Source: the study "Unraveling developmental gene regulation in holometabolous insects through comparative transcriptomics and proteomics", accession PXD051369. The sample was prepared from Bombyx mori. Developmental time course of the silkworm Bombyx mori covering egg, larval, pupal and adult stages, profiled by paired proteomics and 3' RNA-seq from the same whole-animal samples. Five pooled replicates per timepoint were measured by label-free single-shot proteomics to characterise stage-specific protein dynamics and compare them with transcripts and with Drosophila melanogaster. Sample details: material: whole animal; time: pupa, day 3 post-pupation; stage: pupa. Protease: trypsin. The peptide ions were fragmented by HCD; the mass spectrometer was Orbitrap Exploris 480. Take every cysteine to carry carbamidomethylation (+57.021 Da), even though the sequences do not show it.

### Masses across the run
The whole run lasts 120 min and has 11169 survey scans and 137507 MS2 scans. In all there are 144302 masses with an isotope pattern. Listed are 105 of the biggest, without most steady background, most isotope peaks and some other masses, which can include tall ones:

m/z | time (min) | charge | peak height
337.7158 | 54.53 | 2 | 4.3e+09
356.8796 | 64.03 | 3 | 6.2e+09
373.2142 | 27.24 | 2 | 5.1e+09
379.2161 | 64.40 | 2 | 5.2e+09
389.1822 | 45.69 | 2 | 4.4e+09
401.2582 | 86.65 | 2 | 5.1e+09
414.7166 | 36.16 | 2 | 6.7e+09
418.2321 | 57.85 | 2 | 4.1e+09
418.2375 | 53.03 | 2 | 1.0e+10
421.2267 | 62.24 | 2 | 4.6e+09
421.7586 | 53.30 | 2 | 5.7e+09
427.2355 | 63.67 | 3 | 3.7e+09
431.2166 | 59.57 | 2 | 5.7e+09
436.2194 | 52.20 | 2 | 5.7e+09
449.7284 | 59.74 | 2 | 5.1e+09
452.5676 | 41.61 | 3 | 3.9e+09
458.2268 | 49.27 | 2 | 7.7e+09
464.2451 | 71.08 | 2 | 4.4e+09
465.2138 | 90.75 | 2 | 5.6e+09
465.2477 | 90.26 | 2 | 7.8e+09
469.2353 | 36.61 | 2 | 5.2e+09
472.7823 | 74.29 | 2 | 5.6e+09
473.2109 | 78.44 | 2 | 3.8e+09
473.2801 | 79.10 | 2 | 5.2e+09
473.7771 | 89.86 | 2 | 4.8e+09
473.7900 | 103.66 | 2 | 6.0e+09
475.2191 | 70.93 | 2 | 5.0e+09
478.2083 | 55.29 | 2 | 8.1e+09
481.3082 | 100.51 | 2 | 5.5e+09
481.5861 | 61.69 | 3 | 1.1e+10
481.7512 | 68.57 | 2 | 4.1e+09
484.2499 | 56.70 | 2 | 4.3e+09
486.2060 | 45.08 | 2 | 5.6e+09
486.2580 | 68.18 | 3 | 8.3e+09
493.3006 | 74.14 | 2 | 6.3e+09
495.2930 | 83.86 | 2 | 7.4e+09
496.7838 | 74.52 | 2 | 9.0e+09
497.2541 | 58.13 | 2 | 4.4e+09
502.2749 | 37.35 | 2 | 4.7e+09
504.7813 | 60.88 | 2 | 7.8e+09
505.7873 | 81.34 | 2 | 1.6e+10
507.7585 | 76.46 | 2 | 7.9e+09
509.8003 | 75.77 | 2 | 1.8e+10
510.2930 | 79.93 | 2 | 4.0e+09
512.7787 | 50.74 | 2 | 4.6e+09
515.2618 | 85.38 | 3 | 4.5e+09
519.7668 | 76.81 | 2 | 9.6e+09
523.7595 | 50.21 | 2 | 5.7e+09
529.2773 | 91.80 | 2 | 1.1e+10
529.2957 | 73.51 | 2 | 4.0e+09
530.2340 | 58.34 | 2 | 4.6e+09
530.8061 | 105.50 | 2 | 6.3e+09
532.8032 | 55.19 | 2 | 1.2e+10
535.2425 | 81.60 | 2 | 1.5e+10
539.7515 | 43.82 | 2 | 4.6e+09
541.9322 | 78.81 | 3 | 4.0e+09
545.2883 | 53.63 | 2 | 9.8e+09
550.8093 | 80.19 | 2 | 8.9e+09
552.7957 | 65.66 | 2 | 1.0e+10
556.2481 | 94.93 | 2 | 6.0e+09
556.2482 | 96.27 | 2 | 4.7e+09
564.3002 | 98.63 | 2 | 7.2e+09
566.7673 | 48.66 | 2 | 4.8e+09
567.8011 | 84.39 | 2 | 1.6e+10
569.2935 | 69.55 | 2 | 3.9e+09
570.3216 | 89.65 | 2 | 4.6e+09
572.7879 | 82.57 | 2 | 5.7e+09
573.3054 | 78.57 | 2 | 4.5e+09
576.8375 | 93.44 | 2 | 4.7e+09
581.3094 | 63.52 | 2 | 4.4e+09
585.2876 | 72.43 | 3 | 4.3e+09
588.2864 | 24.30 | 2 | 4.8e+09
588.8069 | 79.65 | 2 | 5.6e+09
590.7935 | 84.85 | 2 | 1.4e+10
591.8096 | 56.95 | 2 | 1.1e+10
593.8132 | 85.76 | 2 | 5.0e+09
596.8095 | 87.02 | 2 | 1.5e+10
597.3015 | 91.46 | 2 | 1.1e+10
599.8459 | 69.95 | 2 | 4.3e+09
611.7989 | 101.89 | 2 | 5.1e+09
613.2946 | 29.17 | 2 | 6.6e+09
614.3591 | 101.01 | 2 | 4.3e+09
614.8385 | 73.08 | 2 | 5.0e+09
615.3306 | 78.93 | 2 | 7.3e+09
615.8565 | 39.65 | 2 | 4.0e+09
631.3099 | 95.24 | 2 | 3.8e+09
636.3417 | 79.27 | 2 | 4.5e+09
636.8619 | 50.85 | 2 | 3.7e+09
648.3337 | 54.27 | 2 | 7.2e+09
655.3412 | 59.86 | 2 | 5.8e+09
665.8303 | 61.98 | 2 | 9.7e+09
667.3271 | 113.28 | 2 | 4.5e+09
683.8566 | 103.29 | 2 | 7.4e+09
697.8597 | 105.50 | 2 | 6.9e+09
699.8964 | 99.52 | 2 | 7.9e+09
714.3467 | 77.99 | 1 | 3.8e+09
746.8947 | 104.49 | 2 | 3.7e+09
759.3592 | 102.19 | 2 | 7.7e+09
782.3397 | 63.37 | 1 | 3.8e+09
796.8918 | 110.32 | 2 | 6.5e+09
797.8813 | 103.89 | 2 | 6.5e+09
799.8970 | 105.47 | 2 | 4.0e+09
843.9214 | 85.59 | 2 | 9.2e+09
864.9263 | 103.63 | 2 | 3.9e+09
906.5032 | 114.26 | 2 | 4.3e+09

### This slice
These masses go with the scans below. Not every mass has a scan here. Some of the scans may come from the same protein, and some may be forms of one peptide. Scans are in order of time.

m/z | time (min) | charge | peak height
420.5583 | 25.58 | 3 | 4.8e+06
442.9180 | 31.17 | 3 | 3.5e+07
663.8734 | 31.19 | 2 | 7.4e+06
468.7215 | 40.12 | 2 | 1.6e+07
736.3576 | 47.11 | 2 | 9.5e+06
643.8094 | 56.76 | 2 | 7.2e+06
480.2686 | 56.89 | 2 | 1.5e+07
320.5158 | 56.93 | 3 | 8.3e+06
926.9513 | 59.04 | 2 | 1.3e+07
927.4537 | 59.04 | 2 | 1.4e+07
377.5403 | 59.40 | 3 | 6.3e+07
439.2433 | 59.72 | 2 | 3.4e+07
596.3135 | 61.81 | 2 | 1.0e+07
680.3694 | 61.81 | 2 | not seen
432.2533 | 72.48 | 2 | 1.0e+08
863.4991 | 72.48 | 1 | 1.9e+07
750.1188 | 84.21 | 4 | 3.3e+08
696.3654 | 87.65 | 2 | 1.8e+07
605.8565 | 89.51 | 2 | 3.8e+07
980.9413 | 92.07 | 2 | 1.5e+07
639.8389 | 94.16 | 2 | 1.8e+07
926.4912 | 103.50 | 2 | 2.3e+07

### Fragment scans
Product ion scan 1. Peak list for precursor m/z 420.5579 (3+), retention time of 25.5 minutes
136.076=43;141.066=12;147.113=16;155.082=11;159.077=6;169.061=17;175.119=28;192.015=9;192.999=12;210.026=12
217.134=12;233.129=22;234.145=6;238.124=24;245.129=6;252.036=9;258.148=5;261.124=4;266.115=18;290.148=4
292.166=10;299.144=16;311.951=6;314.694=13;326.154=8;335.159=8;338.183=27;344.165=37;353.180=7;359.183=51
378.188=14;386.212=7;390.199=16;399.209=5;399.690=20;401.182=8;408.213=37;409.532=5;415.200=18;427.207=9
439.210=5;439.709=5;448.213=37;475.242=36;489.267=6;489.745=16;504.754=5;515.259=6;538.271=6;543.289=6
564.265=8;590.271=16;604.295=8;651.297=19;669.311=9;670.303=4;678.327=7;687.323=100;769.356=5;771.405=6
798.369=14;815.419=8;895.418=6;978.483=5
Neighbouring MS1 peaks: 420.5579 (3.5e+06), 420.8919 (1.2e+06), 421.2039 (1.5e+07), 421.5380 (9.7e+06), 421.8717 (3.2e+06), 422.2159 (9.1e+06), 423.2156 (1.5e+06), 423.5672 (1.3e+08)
Fragment matches:
y1: 147.113
y4: 390.199
y5: 489.267
y6: 604.295
b4: 543.289
b6: 771.405
y2-H2O: 258.148
y8-NH3^2: 415.200
Possible identities:
1. RKEELDVGGEK (90%)
Protein: Structural maintenance of chromosomes protein (A0A8R1WEN0)

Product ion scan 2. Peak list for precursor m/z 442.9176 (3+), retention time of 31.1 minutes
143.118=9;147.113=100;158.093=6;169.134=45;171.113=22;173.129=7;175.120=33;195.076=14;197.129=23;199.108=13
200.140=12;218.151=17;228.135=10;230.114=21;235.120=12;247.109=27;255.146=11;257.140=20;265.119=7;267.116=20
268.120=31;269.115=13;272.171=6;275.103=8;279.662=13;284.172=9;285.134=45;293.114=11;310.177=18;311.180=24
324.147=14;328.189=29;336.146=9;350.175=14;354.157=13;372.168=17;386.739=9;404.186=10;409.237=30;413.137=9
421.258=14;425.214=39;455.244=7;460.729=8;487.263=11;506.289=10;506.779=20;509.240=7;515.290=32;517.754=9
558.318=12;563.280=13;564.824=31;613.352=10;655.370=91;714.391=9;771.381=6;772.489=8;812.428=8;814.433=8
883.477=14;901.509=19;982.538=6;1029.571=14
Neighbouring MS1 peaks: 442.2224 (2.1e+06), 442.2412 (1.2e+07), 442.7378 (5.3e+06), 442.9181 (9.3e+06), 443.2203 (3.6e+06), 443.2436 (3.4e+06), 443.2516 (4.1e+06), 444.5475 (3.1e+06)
Fragment matches:
y1: 147.113
y2: 218.151
y7^2: 386.739
y8: 901.509
y9: 1029.571
y9^2: 515.290
y10^2: 564.824
y11^2: 613.352
y11^3: 409.237
b2: 199.108
b7: 812.428
b8^2: 455.244
y2-H2O: 200.140
y9-H2O^2: 506.289
y9-NH3^2: 506.779
a2: 171.113
Possible identities:
1. TPVQETRPTVAK (99%)
Protein: NADH dehydrogenase [ubiquinone] iron-sulfur protein 3, mitochondrial (101738954, A0A8R2ARW8)

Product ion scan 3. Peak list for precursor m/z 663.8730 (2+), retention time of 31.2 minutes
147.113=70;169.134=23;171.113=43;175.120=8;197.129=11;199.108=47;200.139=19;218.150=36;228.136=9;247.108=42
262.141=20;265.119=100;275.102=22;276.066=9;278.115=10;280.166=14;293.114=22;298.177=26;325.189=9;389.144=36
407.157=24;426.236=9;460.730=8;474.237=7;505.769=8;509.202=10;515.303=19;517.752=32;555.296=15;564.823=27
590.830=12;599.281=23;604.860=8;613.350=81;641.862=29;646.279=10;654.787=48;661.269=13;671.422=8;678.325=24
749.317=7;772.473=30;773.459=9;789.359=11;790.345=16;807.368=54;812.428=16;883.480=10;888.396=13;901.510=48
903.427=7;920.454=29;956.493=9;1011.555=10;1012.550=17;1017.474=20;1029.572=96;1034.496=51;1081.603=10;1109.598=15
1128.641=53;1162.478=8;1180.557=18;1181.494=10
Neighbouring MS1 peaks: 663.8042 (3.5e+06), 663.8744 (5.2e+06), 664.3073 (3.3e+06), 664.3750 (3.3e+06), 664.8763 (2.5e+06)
Same neutral mass as scan 2, in a different charge state and at about the same time. The peaks in common include that scan's b2, b7, y1, y2, y8, y9, y10^2 and y11^2.
Fragment matches:
y1: 147.113
y2: 218.150
y6: 671.422
y7: 772.473
y8: 901.510
y9: 1029.572
y10: 1128.641
y10^2: 564.823
y11^2: 613.350
b2: 199.108
b3: 298.177
b4: 426.236
b7: 812.428
b9^2: 505.769
b10: 1109.598
y2-H2O: 200.139
y9-H2O: 1011.555
y9-NH3: 1012.550
b3-H2O: 280.166
a2: 171.113
a10: 1081.603
PV-CO internal: 169.134
PV internal: 197.129
VQ internal: 228.136
PVQ internal: 325.189
Possible identities:
1. TPVQETRPTVAK (99%)
Protein: NADH dehydrogenase [ubiquinone] iron-sulfur protein 3, mitochondrial (101738954, A0A8R2ARW8)

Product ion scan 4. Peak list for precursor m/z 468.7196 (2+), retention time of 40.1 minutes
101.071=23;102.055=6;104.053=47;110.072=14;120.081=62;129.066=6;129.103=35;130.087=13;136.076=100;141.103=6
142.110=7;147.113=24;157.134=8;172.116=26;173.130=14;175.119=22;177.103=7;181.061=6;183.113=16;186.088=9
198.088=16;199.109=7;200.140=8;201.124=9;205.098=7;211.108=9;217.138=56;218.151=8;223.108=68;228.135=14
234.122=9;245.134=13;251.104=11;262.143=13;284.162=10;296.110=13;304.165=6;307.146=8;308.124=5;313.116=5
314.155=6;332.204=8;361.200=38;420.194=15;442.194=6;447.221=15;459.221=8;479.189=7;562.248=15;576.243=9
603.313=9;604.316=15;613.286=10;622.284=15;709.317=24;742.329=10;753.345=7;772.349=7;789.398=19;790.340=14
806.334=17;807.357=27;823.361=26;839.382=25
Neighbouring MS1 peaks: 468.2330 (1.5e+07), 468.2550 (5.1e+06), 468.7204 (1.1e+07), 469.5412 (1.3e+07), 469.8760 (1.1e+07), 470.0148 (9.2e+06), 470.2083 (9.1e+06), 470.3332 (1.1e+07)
Fragment matches:
y1: 175.119
y2: 361.200
y4: 622.284
b2: 201.124
b5: 576.243
b2-H2O: 183.113
a2: 173.130
Possible identities:
1. TVNCTWR (50%)
Protein: Uncharacterized protein (A0A8R1WPY5), if the peptide is right
Probably co-isolated: INFDDNAK (2+, m/z 468.73): y1 147.113, y2 218.151, b2 228.135, y4 447.221, y5 562.248, y6 709.317, b7 790.340, y7 823.361

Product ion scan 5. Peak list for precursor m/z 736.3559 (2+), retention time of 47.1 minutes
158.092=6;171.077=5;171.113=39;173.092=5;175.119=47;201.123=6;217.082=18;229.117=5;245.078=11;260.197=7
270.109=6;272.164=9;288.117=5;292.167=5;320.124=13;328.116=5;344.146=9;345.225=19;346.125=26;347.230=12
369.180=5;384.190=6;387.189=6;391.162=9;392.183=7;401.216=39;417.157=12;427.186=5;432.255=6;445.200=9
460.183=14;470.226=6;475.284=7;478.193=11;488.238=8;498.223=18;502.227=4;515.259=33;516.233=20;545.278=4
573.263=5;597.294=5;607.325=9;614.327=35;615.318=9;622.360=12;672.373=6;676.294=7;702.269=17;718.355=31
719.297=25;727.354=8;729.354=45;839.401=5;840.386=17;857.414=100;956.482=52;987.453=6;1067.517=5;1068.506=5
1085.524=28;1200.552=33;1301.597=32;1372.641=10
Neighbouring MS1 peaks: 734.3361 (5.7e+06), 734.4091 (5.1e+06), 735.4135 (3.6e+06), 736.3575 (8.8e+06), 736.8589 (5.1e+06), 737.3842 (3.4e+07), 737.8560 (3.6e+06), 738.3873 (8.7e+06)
Fragment matches:
y1: 175.119
y3: 401.216
y4: 515.259
y5: 614.327
y6: 729.354
y7: 857.414
y8: 956.482
y9: 1085.524
y10: 1200.552
y11: 1301.597
y12: 1372.641
b2: 171.113
b3: 272.164
b4: 387.189
b5: 516.233
y1-NH3: 158.092
y3-NH3: 384.190
y7-H2O: 839.401
y8-NH3^2: 470.226
y9-H2O: 1067.517
y9-NH3: 1068.506
b4-H2O: 369.180
b5-H2O: 498.223
b6-H2O: 597.294
a5: 488.238
precursor-H2O^2: 727.354
AT internal: 173.092
EV-CO internal: 201.123
TD internal: 217.082
EV internal: 229.117
DE internal: 245.078
ATD-H2O internal: 270.109
ATD internal: 288.117
TDE-H2O internal: 328.116
DEV internal: 344.146
TDE internal: 346.125
Possible identities:
1. VATDEVQDVNPER (99%)
Protein: Structural maintenance of chromosomes protein (A0A8R1WEN0)

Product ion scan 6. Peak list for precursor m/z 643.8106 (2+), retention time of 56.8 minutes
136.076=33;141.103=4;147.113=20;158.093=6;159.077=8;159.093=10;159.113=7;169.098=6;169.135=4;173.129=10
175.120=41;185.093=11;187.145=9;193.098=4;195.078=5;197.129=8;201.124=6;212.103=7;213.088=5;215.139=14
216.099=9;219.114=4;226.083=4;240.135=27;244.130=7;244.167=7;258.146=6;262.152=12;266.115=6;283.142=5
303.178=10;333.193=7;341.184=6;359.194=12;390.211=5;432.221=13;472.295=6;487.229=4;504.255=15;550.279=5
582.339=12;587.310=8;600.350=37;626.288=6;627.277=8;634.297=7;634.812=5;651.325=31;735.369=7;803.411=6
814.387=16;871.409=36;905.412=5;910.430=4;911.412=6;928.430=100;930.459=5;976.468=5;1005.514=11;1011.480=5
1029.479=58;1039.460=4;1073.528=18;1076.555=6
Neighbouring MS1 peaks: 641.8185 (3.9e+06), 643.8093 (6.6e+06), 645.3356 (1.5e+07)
Fragment matches:
y1: 175.120
y2: 262.152
y3: 390.211
y4: 504.255
y5: 651.325
y6: 814.387
y7: 871.409
y8: 928.430
y9: 1029.479
b3: 258.146
b4: 359.194
y1-NH3: 158.093
y4-NH3: 487.229
y5-NH3: 634.297
y8-NH3: 911.412
b3-H2O: 240.135
b4-H2O: 341.184
precursor-H2O^2: 634.812
TG internal: 159.077
SL-CO internal: 173.129
LT-CO internal: 187.145
LT-H2O internal: 197.129
SL internal: 201.124
LT internal: 215.139
QS internal: 216.099
imm Y: 136.076
Possible identities:
1. GSLTGGYFNQSR (99%)
Protein: Structural maintenance of chromosomes protein (A0A8R1WEN0)

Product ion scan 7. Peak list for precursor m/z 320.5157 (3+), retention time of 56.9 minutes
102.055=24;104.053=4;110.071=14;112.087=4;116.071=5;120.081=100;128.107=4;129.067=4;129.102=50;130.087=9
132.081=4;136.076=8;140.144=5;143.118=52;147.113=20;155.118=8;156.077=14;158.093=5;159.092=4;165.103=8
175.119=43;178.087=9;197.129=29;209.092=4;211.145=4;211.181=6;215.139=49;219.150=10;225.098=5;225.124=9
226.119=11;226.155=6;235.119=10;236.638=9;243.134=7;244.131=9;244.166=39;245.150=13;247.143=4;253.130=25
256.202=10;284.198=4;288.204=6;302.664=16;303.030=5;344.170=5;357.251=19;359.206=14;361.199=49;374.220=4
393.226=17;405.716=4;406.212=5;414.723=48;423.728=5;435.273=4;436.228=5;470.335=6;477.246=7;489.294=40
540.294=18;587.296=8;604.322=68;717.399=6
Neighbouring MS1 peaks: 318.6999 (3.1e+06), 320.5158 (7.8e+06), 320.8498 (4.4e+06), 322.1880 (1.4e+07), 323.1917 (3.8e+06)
Fragment matches:
y1: 175.119
y2: 361.199
y3: 489.294
y3^2: 245.150
y4: 604.322
y4^2: 302.664
y5: 717.399
y5^2: 359.206
y6^2: 423.728
b2: 243.134
y1-NH3: 158.093
y2-NH3: 344.170
y3-NH3^2: 236.638
y4-NH3: 587.296
y6-H2O^2: 414.723
b2-H2O: 225.124
a2: 215.139
imm E: 102.055
imm R-NH3: 112.087
imm W: 159.092
Possible identities:
1. LELDKWR (99%)
Protein: Structural maintenance of chromosomes protein (A0A8R1WEN0)

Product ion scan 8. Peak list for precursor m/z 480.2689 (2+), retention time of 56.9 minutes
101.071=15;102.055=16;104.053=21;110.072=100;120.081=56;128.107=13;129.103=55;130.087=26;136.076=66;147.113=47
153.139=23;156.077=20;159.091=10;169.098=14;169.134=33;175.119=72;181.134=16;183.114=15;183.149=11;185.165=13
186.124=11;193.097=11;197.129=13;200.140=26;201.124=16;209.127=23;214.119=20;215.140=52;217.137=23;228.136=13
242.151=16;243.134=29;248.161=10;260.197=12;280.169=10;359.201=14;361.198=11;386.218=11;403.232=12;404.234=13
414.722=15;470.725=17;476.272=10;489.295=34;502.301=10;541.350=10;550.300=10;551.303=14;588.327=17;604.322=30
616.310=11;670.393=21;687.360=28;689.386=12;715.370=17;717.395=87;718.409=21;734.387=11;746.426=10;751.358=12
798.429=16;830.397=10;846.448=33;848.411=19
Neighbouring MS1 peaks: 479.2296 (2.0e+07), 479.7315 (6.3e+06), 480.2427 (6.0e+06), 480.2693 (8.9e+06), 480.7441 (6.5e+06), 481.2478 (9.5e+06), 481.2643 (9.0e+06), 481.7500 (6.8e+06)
The same neutral mass as scan 7, in a different charge state and at about the same time. Recurring here: scan 7's b2, y1, y2, y3, y4, y5 and y5^2.
Fragment matches:
y1: 175.119
y2: 361.198
y3: 489.295
y4: 604.322
y5: 717.395
y5^2: 359.201
y6: 846.448
b2: 243.134
y6-H2O^2: 414.722
a2: 215.140
imm E: 102.055
imm W: 159.091
Possible identities:
1. LELDKWR (99%)
Protein: Structural maintenance of chromosomes protein (A0A8R1WEN0)

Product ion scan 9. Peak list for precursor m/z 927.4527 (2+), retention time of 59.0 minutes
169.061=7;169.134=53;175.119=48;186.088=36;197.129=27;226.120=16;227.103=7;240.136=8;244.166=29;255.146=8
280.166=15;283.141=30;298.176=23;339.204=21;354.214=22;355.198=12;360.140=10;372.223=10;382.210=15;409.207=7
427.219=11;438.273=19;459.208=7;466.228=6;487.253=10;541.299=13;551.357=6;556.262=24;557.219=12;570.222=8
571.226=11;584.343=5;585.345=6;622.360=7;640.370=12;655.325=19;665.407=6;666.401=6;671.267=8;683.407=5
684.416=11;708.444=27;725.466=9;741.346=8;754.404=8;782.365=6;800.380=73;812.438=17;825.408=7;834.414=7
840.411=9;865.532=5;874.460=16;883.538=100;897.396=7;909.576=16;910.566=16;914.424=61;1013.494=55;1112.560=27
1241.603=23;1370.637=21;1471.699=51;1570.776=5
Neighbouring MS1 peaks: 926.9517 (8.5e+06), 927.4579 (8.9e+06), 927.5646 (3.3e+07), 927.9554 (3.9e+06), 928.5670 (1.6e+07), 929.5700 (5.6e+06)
Fragment matches:
y2: 244.166
y3: 372.223
y4: 487.253
y7: 800.380
y8: 914.424
y9: 1013.494
y10: 1112.560
y11: 1241.603
y12: 1370.637
y13: 1471.699
y14: 1570.776
y15^2: 834.414
b2: 186.088
b3: 283.141
b4: 382.210
b7: 741.346
b8: 840.411
y3-H2O: 354.214
y3-NH3: 355.198
y7-H2O: 782.365
y8-NH3: 897.396
y15-H2O^2: 825.408
b2-NH3: 169.061
b5-NH3: 466.228
a3: 255.146
PV-CO internal: 169.134
PV internal: 197.129
QP internal: 226.120
PVT-H2O internal: 280.166
PVT internal: 298.176
TEE internal: 360.140
PVTE internal: 427.219
VTEE internal: 459.208
PVTEE internal: 556.262
PSEDQ internal: 557.219
Possible identities:
1. ANPVTEEVVNPSEDQPK with an M+1 precursor (99%)
Protein: NADH dehydrogenase [ubiquinone] iron-sulfur protein 3, mitochondrial (101738954, A0A8R2ARW8)

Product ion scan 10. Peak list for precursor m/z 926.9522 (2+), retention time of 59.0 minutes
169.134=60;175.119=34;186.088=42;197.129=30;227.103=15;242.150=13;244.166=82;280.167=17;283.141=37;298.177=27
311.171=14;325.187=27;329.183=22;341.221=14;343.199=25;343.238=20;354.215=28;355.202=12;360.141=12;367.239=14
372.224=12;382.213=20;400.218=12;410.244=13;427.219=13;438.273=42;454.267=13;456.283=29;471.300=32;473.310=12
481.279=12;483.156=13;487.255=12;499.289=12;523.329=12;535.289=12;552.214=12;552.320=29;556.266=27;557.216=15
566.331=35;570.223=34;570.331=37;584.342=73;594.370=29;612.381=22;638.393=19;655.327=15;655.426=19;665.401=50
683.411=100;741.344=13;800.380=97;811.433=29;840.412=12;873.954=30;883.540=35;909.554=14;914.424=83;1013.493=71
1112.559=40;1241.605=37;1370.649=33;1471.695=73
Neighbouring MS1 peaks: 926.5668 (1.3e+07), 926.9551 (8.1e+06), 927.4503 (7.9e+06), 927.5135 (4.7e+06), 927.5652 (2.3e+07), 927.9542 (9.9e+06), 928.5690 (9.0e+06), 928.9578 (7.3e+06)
Fragment matches:
y2: 244.166
y3: 372.224
y4: 487.255
y7: 800.380
y8: 914.424
y9: 1013.493
y10: 1112.559
y11: 1241.605
y12: 1370.649
y13: 1471.695
b2: 186.088
b3: 283.141
b4: 382.213
b7: 741.344
b8: 840.412
y3-H2O: 354.215
y3-NH3: 355.202
PVT-H2O internal: 280.167
PVT internal: 298.177
NPV internal: 311.171
TEE internal: 360.141
VVNP internal: 410.244
PVTE internal: 427.219
PVTEE internal: 556.266
PVTEEV internal: 655.327
Possible identities:
1. ANPVTEEVVNPSEDQPK (99%)
Protein: NADH dehydrogenase [ubiquinone] iron-sulfur protein 3, mitochondrial (101738954, A0A8R2ARW8)

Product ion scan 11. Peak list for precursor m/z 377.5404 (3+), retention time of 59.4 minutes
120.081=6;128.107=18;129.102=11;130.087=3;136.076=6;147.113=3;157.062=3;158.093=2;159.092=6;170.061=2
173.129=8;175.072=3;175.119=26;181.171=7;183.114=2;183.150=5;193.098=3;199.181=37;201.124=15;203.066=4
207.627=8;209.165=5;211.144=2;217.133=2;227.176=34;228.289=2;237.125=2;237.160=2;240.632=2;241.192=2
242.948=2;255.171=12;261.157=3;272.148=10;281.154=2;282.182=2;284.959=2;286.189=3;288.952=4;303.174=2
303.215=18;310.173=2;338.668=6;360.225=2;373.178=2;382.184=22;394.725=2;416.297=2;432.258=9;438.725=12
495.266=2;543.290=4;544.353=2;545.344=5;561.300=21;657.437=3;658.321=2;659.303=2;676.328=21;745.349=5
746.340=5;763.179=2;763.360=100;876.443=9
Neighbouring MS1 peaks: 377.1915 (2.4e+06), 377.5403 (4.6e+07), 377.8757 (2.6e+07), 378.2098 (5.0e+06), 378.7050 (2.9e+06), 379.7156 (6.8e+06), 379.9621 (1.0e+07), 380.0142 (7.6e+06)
Fragment matches: no ion series assigned
Possible identities: not identified

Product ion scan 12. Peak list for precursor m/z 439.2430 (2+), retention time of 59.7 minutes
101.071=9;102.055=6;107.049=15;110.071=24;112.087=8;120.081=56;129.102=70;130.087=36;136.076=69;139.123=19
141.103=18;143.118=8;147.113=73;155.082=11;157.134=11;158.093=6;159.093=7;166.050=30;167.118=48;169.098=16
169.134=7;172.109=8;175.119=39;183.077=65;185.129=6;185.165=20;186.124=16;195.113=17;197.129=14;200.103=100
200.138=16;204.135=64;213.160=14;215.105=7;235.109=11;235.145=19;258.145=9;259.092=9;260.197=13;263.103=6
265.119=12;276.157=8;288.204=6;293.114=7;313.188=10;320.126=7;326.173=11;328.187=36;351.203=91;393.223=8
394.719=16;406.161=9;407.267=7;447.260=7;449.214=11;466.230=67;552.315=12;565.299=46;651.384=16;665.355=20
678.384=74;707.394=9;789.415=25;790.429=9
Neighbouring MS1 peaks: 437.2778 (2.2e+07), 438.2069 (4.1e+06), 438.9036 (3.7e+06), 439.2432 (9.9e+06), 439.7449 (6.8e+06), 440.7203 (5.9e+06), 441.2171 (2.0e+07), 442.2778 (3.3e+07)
Fragment matches:
y1: 147.113
y2: 204.135
y3: 351.203
y4: 466.230
y5: 565.299
y6: 678.384
b2: 200.103
b3: 313.188
y1-H2O: 129.102
y1-NH3: 130.087
y2-H2O: 186.124
y7-NH3: 789.415
y7-H2O^2: 394.719
b2-NH3: 183.077
a2: 172.109
LV-CO internal: 185.165
LV internal: 213.160
VD internal: 215.105
DF-CO internal: 235.109
DF internal: 263.103
DFG internal: 320.126
LVD internal: 328.187
imm Q: 101.071
imm F: 120.081
Possible identities:
1. AQLVDFGK (99%)
Protein: NADH dehydrogenase [ubiquinone] iron-sulfur protein 3, mitochondrial (101738954, A0A8R2ARW8)

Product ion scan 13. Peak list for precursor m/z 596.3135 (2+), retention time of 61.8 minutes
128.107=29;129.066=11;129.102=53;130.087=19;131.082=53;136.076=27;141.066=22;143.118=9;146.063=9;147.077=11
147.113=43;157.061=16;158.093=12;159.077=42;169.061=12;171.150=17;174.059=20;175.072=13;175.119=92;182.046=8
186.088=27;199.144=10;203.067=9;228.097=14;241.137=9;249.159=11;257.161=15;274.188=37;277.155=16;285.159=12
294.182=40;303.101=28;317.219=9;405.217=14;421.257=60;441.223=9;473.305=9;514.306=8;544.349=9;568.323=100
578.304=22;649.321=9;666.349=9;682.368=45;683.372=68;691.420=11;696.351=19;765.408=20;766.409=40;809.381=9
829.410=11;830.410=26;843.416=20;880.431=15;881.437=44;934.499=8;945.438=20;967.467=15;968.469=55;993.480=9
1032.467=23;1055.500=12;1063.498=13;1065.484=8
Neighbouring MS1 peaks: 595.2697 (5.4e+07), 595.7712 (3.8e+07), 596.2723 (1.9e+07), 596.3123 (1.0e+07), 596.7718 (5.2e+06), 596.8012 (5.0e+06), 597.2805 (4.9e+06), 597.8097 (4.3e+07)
Fragment matches:
y1: 147.113
y3: 317.219
y5: 473.305
y6: 544.349
y7: 691.420
y9: 934.499
b2: 186.088
y1-H2O: 129.102
y1-NH3: 130.087
b2-NH3: 169.061
a2: 158.093
Possible identities:
1. ANADQFAGVGIK with an M+1 precursor (90%)
Protein: Structural maintenance of chromosomes protein (A0A8R1WEN0)

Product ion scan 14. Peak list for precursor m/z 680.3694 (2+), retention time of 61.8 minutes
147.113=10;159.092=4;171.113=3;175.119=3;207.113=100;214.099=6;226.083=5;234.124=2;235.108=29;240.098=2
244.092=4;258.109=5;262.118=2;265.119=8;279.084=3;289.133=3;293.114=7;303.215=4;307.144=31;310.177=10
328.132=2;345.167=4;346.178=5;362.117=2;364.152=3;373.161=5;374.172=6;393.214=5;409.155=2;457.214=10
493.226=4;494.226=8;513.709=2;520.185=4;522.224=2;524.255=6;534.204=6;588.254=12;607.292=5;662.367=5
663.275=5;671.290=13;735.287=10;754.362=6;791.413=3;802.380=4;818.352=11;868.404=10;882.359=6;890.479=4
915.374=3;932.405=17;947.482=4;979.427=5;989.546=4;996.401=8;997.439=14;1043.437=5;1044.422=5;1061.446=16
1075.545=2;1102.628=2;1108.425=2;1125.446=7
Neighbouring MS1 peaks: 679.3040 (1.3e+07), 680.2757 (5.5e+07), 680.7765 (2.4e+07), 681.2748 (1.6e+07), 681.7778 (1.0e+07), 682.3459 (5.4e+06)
Fragment matches:
y1: 175.119
y2: 303.215
y5: 662.367
y6: 791.413
y7: 890.479
y8: 989.546
y9: 1102.628
b2: 258.109
b2-H2O: 240.098
Possible identities:
1. EQIVVEPFDKR (90%)
Protein: Structural maintenance of chromosomes protein (A0A8R1WEN0)
Probably co-isolated: AYENFM(+15.99)MM(+15.99)YK (2+, m/z 680.27): y1 147.113, b2 235.108, y2 310.177, b3 364.152, y3 457.214, y4 588.254, y5 735.287, y6 882.359, y7 996.401, y8 1125.446

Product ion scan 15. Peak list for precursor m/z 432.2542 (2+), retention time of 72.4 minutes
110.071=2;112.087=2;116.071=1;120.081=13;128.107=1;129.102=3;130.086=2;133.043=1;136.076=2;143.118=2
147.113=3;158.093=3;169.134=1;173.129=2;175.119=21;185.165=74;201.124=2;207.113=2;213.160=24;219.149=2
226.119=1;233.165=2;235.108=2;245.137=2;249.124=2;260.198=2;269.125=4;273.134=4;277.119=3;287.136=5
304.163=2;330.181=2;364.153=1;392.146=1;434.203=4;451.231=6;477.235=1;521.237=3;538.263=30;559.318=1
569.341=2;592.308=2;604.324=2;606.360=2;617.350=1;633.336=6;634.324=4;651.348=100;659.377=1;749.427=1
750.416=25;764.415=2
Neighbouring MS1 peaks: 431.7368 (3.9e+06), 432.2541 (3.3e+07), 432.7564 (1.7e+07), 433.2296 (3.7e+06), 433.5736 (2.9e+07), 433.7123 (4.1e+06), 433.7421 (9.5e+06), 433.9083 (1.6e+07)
Fragment matches:
y1: 175.119
y2: 304.163
y3: 451.231
y4: 538.263
y5: 651.348
y6: 750.416
b2: 213.160
y1-NH3: 158.093
y2-NH3: 287.136
y3-NH3: 434.203
y4-NH3: 521.237
y5-H2O: 633.336
y5-NH3: 634.324
a2: 185.165
LS-CO internal: 173.129
LS internal: 201.124
SF-CO internal: 207.113
SF internal: 235.108
FE-CO internal: 249.124
FE internal: 277.119
SFE internal: 364.153
LSFE internal: 477.235
imm R-NH3: 112.087
imm F: 120.081
Possible identities:
1. IVLSFER (98%)
Protein: Amine oxidase domain-containing protein (A0A8R2QY07)

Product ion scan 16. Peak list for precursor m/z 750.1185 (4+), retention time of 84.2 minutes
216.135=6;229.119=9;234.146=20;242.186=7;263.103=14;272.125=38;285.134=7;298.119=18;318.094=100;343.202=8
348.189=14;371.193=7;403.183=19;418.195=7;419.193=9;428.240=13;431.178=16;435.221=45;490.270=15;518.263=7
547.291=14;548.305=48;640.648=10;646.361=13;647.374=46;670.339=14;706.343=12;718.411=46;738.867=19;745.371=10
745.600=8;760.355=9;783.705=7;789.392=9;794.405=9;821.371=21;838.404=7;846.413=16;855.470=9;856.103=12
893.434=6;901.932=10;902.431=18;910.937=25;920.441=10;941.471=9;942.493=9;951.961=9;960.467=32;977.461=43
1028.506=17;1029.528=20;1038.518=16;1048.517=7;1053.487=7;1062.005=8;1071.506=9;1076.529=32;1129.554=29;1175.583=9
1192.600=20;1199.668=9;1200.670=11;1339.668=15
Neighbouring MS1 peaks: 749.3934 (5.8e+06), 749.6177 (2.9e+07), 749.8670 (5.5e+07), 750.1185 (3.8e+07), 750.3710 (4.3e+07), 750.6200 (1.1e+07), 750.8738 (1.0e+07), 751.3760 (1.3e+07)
Fragment matches: no ion series assigned
Possible identities: unidentified
Some peaks fit a peptide that may have been co-isolated: AEAVTSFYNDVVGK (2+, m/z 750.37): b3 272.125, b4 371.193, b7 706.343, y7 794.405, y8 941.471, y9 1028.506, y10 1129.554

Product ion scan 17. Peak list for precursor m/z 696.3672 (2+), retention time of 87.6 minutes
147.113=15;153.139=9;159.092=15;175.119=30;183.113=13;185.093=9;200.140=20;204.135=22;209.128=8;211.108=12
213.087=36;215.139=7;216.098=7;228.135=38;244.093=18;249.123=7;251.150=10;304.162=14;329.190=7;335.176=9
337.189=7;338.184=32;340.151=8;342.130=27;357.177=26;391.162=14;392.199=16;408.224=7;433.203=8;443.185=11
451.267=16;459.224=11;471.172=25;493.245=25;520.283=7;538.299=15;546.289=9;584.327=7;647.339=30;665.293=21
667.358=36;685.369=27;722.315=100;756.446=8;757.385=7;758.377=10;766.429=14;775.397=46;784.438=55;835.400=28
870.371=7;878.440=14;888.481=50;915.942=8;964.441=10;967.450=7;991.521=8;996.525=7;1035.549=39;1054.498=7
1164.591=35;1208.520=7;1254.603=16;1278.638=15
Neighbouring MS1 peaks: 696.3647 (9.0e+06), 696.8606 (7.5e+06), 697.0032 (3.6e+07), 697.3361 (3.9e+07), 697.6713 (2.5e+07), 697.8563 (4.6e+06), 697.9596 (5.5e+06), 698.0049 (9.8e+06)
Fragment matches:
y1: 175.119
y2: 304.162
y3: 433.203
y4: 546.289
y5: 647.339
y6: 775.397
y7: 888.481
y8: 1035.549
y9: 1164.591
y10: 1278.638
b2: 228.135
b3: 357.177
y6-H2O: 757.385
y6-NH3: 758.377
b2-NH3: 211.108
b3-NH3: 340.151
a2: 200.140
NEF internal: 391.162
Possible identities:
1. INEFLQTIEER (90%)
Protein: Structural maintenance of chromosomes protein (A0A8R1WEN0)
Probably co-isolated: TVHLSFVPDEEIGGDTGMGK (3+, m/z 697.00): y1 147.113, y2 204.135, y3 335.176, b3 338.184, y4 392.199, b4 451.267, y5 493.245, b5 538.299, y7 665.293, b6 685.369, y8 722.315, b7 784.438, y9 835.400, y10 964.441, y12 1208.520, b11 1254.603

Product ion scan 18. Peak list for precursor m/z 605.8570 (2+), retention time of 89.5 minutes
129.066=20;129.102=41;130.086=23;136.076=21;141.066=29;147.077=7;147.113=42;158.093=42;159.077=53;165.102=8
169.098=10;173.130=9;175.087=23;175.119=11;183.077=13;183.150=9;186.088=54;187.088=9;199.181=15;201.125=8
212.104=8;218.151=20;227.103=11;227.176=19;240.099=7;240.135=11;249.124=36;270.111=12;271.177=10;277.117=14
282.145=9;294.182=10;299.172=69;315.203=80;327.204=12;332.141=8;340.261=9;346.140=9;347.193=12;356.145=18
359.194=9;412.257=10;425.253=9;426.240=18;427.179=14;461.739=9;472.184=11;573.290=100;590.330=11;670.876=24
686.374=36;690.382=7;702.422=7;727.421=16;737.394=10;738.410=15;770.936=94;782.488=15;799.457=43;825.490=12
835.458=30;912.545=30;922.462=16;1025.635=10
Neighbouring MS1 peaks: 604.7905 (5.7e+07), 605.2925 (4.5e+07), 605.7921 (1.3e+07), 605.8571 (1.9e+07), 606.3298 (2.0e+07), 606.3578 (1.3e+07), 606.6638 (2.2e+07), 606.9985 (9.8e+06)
Fragment matches:
y1: 147.113
y2: 218.151
y3: 347.193
y5: 573.290
y6: 686.374
y7: 799.457
y8: 912.545
y9: 1025.635
b2: 186.088
b3: 299.172
b4: 412.257
y1-H2O: 129.102
y1-NH3: 130.086
y2-NH3: 201.125
b3-NH3: 282.145
a2: 158.093
a3: 271.177
LIL internal: 340.261
PEE internal: 356.145
Possible identities:
1. NALILLPEEAK (99%)
Protein: L-serine deaminase (A0A8R1WJA7)

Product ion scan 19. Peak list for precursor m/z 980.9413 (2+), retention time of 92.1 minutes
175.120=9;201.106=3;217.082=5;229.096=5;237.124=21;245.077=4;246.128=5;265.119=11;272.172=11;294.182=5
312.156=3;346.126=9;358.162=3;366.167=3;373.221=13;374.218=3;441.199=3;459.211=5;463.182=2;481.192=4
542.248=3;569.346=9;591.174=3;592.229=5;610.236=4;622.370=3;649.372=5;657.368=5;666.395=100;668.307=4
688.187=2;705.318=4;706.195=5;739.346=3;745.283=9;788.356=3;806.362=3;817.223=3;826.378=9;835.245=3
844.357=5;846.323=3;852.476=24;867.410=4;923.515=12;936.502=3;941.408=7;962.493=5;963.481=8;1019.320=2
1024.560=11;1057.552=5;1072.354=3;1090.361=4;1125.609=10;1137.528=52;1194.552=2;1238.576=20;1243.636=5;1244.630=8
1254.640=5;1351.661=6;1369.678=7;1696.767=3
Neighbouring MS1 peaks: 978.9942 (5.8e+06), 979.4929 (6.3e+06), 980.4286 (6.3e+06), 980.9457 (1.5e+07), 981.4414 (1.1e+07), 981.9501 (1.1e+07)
Fragment matches:
y2: 294.182
y5: 668.307
y6: 739.346
y7: 826.378
y8: 941.408
y10: 1137.528
y11: 1238.576
y12: 1351.661
y15: 1696.767
b2: 265.119
b3: 366.167
b4: 481.192
b5: 610.236
b4-H2O: 463.182
b5-H2O: 592.229
b7-H2O: 806.362
a2: 237.124
PVD internal: 312.156
TDE internal: 346.126
DEL internal: 358.162
TDEL internal: 459.211
Possible identities:
1. TYTDELTPVDSACDVFK (90%)
Protein: NADH dehydrogenase [ubiquinone] iron-sulfur protein 3, mitochondrial (101738954, A0A8R2ARW8)

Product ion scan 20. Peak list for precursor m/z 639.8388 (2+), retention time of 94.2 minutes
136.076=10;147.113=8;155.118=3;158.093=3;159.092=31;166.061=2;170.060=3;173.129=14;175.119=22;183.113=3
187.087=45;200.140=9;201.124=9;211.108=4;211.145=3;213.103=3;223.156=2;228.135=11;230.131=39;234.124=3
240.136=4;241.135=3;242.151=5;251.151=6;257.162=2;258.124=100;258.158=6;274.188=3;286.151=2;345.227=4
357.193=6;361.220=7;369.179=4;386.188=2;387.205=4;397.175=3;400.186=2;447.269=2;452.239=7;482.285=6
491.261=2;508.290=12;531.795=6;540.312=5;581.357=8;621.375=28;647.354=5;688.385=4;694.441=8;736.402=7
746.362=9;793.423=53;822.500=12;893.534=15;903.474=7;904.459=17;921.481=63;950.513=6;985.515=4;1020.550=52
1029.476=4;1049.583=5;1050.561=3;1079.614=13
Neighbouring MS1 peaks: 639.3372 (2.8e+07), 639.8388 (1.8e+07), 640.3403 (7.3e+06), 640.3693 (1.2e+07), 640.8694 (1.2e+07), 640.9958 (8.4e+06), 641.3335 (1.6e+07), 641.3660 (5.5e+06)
Fragment matches:
y1: 175.119
y2: 274.188
y3: 361.220
y4: 508.290
y5: 621.375
y6: 736.402
y7: 793.423
y8: 921.481
y9: 1020.550
b2: 258.124
b3: 357.193
y1-NH3: 158.093
y2-NH3: 257.162
y4-NH3: 491.261
y8-H2O: 903.474
y8-NH3: 904.459
y8-H2O^2: 452.239
a2: 230.131
VQ-CO internal: 200.140
VQ internal: 228.135
VQGD internal: 400.186
imm W: 159.092
Possible identities:
1. AWVQGDIFSVR with an M+1 precursor (99%)
Protein: L-serine deaminase (A0A8R1WJA7)

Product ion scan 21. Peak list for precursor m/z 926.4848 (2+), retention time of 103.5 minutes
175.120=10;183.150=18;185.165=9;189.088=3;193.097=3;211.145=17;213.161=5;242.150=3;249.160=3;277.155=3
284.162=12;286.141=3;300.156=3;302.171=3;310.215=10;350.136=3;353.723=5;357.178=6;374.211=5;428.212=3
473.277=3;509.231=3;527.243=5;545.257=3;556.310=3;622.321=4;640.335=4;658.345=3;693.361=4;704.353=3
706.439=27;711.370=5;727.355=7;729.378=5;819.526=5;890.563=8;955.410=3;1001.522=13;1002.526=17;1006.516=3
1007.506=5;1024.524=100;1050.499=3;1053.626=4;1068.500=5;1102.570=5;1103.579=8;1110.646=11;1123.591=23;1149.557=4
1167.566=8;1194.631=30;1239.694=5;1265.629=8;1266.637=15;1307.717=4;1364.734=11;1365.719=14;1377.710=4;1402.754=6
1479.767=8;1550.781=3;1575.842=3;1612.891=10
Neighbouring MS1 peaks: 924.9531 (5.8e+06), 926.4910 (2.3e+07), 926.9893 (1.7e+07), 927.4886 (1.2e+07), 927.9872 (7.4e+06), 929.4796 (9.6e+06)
Fragment matches:
y1: 175.120
y6: 727.355
y9: 1024.524
y10: 1123.591
y11: 1194.631
y12: 1307.717
y13: 1364.734
y14: 1479.767
b2: 189.088
b3: 302.171
b6: 545.257
b7: 658.345
b8: 729.378
y9-H2O: 1006.516
y9-NH3: 1007.506
b3-H2O: 284.162
b6-H2O: 527.243
b7-H2O: 640.335
b8-H2O: 711.370
GLA internal: 242.150
DGL internal: 286.141
LAD internal: 300.156
LADG internal: 357.178
Possible identities:
1. STLADGLAVPTVGYNAFR (99%)
Protein: L-serine deaminase (A0A8R1WJA7)

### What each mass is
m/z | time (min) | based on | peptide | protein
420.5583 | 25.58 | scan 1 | RKEELDVGGEK | Structural maintenance of chromosomes protein (A0A8R1WEN0)
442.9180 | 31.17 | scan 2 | TPVQETRPTVAK | NADH dehydrogenase [ubiquinone] iron-sulfur protein 3, mitochondrial (A0A8R2ARW8)
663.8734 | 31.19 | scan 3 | TPVQETRPTVAK | NADH dehydrogenase [ubiquinone] iron-sulfur protein 3, mitochondrial (A0A8R2ARW8)
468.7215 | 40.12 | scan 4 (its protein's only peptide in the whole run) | TVNCTWR (only a guess) | Uncharacterized protein (A0A8R1WPY5), if the peptide is right (rests on one peptide)
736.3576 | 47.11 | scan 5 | VATDEVQDVNPER | Structural maintenance of chromosomes protein (A0A8R1WEN0)
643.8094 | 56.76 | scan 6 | GSLTGGYFNQSR | Structural maintenance of chromosomes protein (A0A8R1WEN0)
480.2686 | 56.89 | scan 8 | LELDKWR | Structural maintenance of chromosomes protein (A0A8R1WEN0)
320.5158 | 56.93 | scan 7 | LELDKWR | Structural maintenance of chromosomes protein (A0A8R1WEN0)
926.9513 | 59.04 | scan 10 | ANPVTEEVVNPSEDQPK | NADH dehydrogenase [ubiquinone] iron-sulfur protein 3, mitochondrial (A0A8R2ARW8)
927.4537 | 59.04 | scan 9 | ANPVTEEVVNPSEDQPK with an M+1 precursor | NADH dehydrogenase [ubiquinone] iron-sulfur protein 3, mitochondrial (A0A8R2ARW8)
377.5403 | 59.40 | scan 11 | not assigned | -
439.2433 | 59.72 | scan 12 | AQLVDFGK | NADH dehydrogenase [ubiquinone] iron-sulfur protein 3, mitochondrial (A0A8R2ARW8)
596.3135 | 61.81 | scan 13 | ANADQFAGVGIK with an M+1 precursor | Structural maintenance of chromosomes protein (A0A8R1WEN0)
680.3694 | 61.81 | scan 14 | EQIVVEPFDKR | Structural maintenance of chromosomes protein (A0A8R1WEN0)
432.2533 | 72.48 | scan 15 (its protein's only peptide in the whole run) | IVLSFER | Amine oxidase domain-containing protein (A0A8R2QY07) (rests on one peptide)
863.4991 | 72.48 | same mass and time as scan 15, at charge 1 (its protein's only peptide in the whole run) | IVLSFER | Amine oxidase domain-containing protein (A0A8R2QY07) (rests on one peptide)
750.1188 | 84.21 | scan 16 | not assigned | -
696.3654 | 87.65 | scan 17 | INEFLQTIEER | Structural maintenance of chromosomes protein (A0A8R1WEN0)
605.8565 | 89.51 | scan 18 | NALILLPEEAK | L-serine deaminase (A0A8R1WJA7)
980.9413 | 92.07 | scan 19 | TYTDELTPVDSACDVFK | NADH dehydrogenase [ubiquinone] iron-sulfur protein 3, mitochondrial (A0A8R2ARW8)
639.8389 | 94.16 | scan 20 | AWVQGDIFSVR with an M+1 precursor | L-serine deaminase (A0A8R1WJA7)
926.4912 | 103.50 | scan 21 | STLADGLAVPTVGYNAFR | L-serine deaminase (A0A8R1WJA7)

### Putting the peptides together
- Scans 1, 5, 6, 7, 8, 13, 14 and 17: 7 peptides of Structural maintenance of chromosomes protein (A0A8R1WEN0). These scans cover residues 16-26, 189-199, 663-674, 899-905, 1005-1015 and 1061-1085 of its 1203 residues.
- Scans 2, 3, 9, 10, 12 and 19: 4 peptides of NADH dehydrogenase [ubiquinone] iron-sulfur protein 3, mitochondrial (101738954, A0A8R2ARW8). These scans cover residues 39-50, 57-64, 146-162 and 248-264 of its 265 residues.
- Scans 18, 20 and 21: 3 peptides of L-serine deaminase (A0A8R1WJA7). These scans cover residues 79-89, 247-264 and 384-394 of its 443 residues.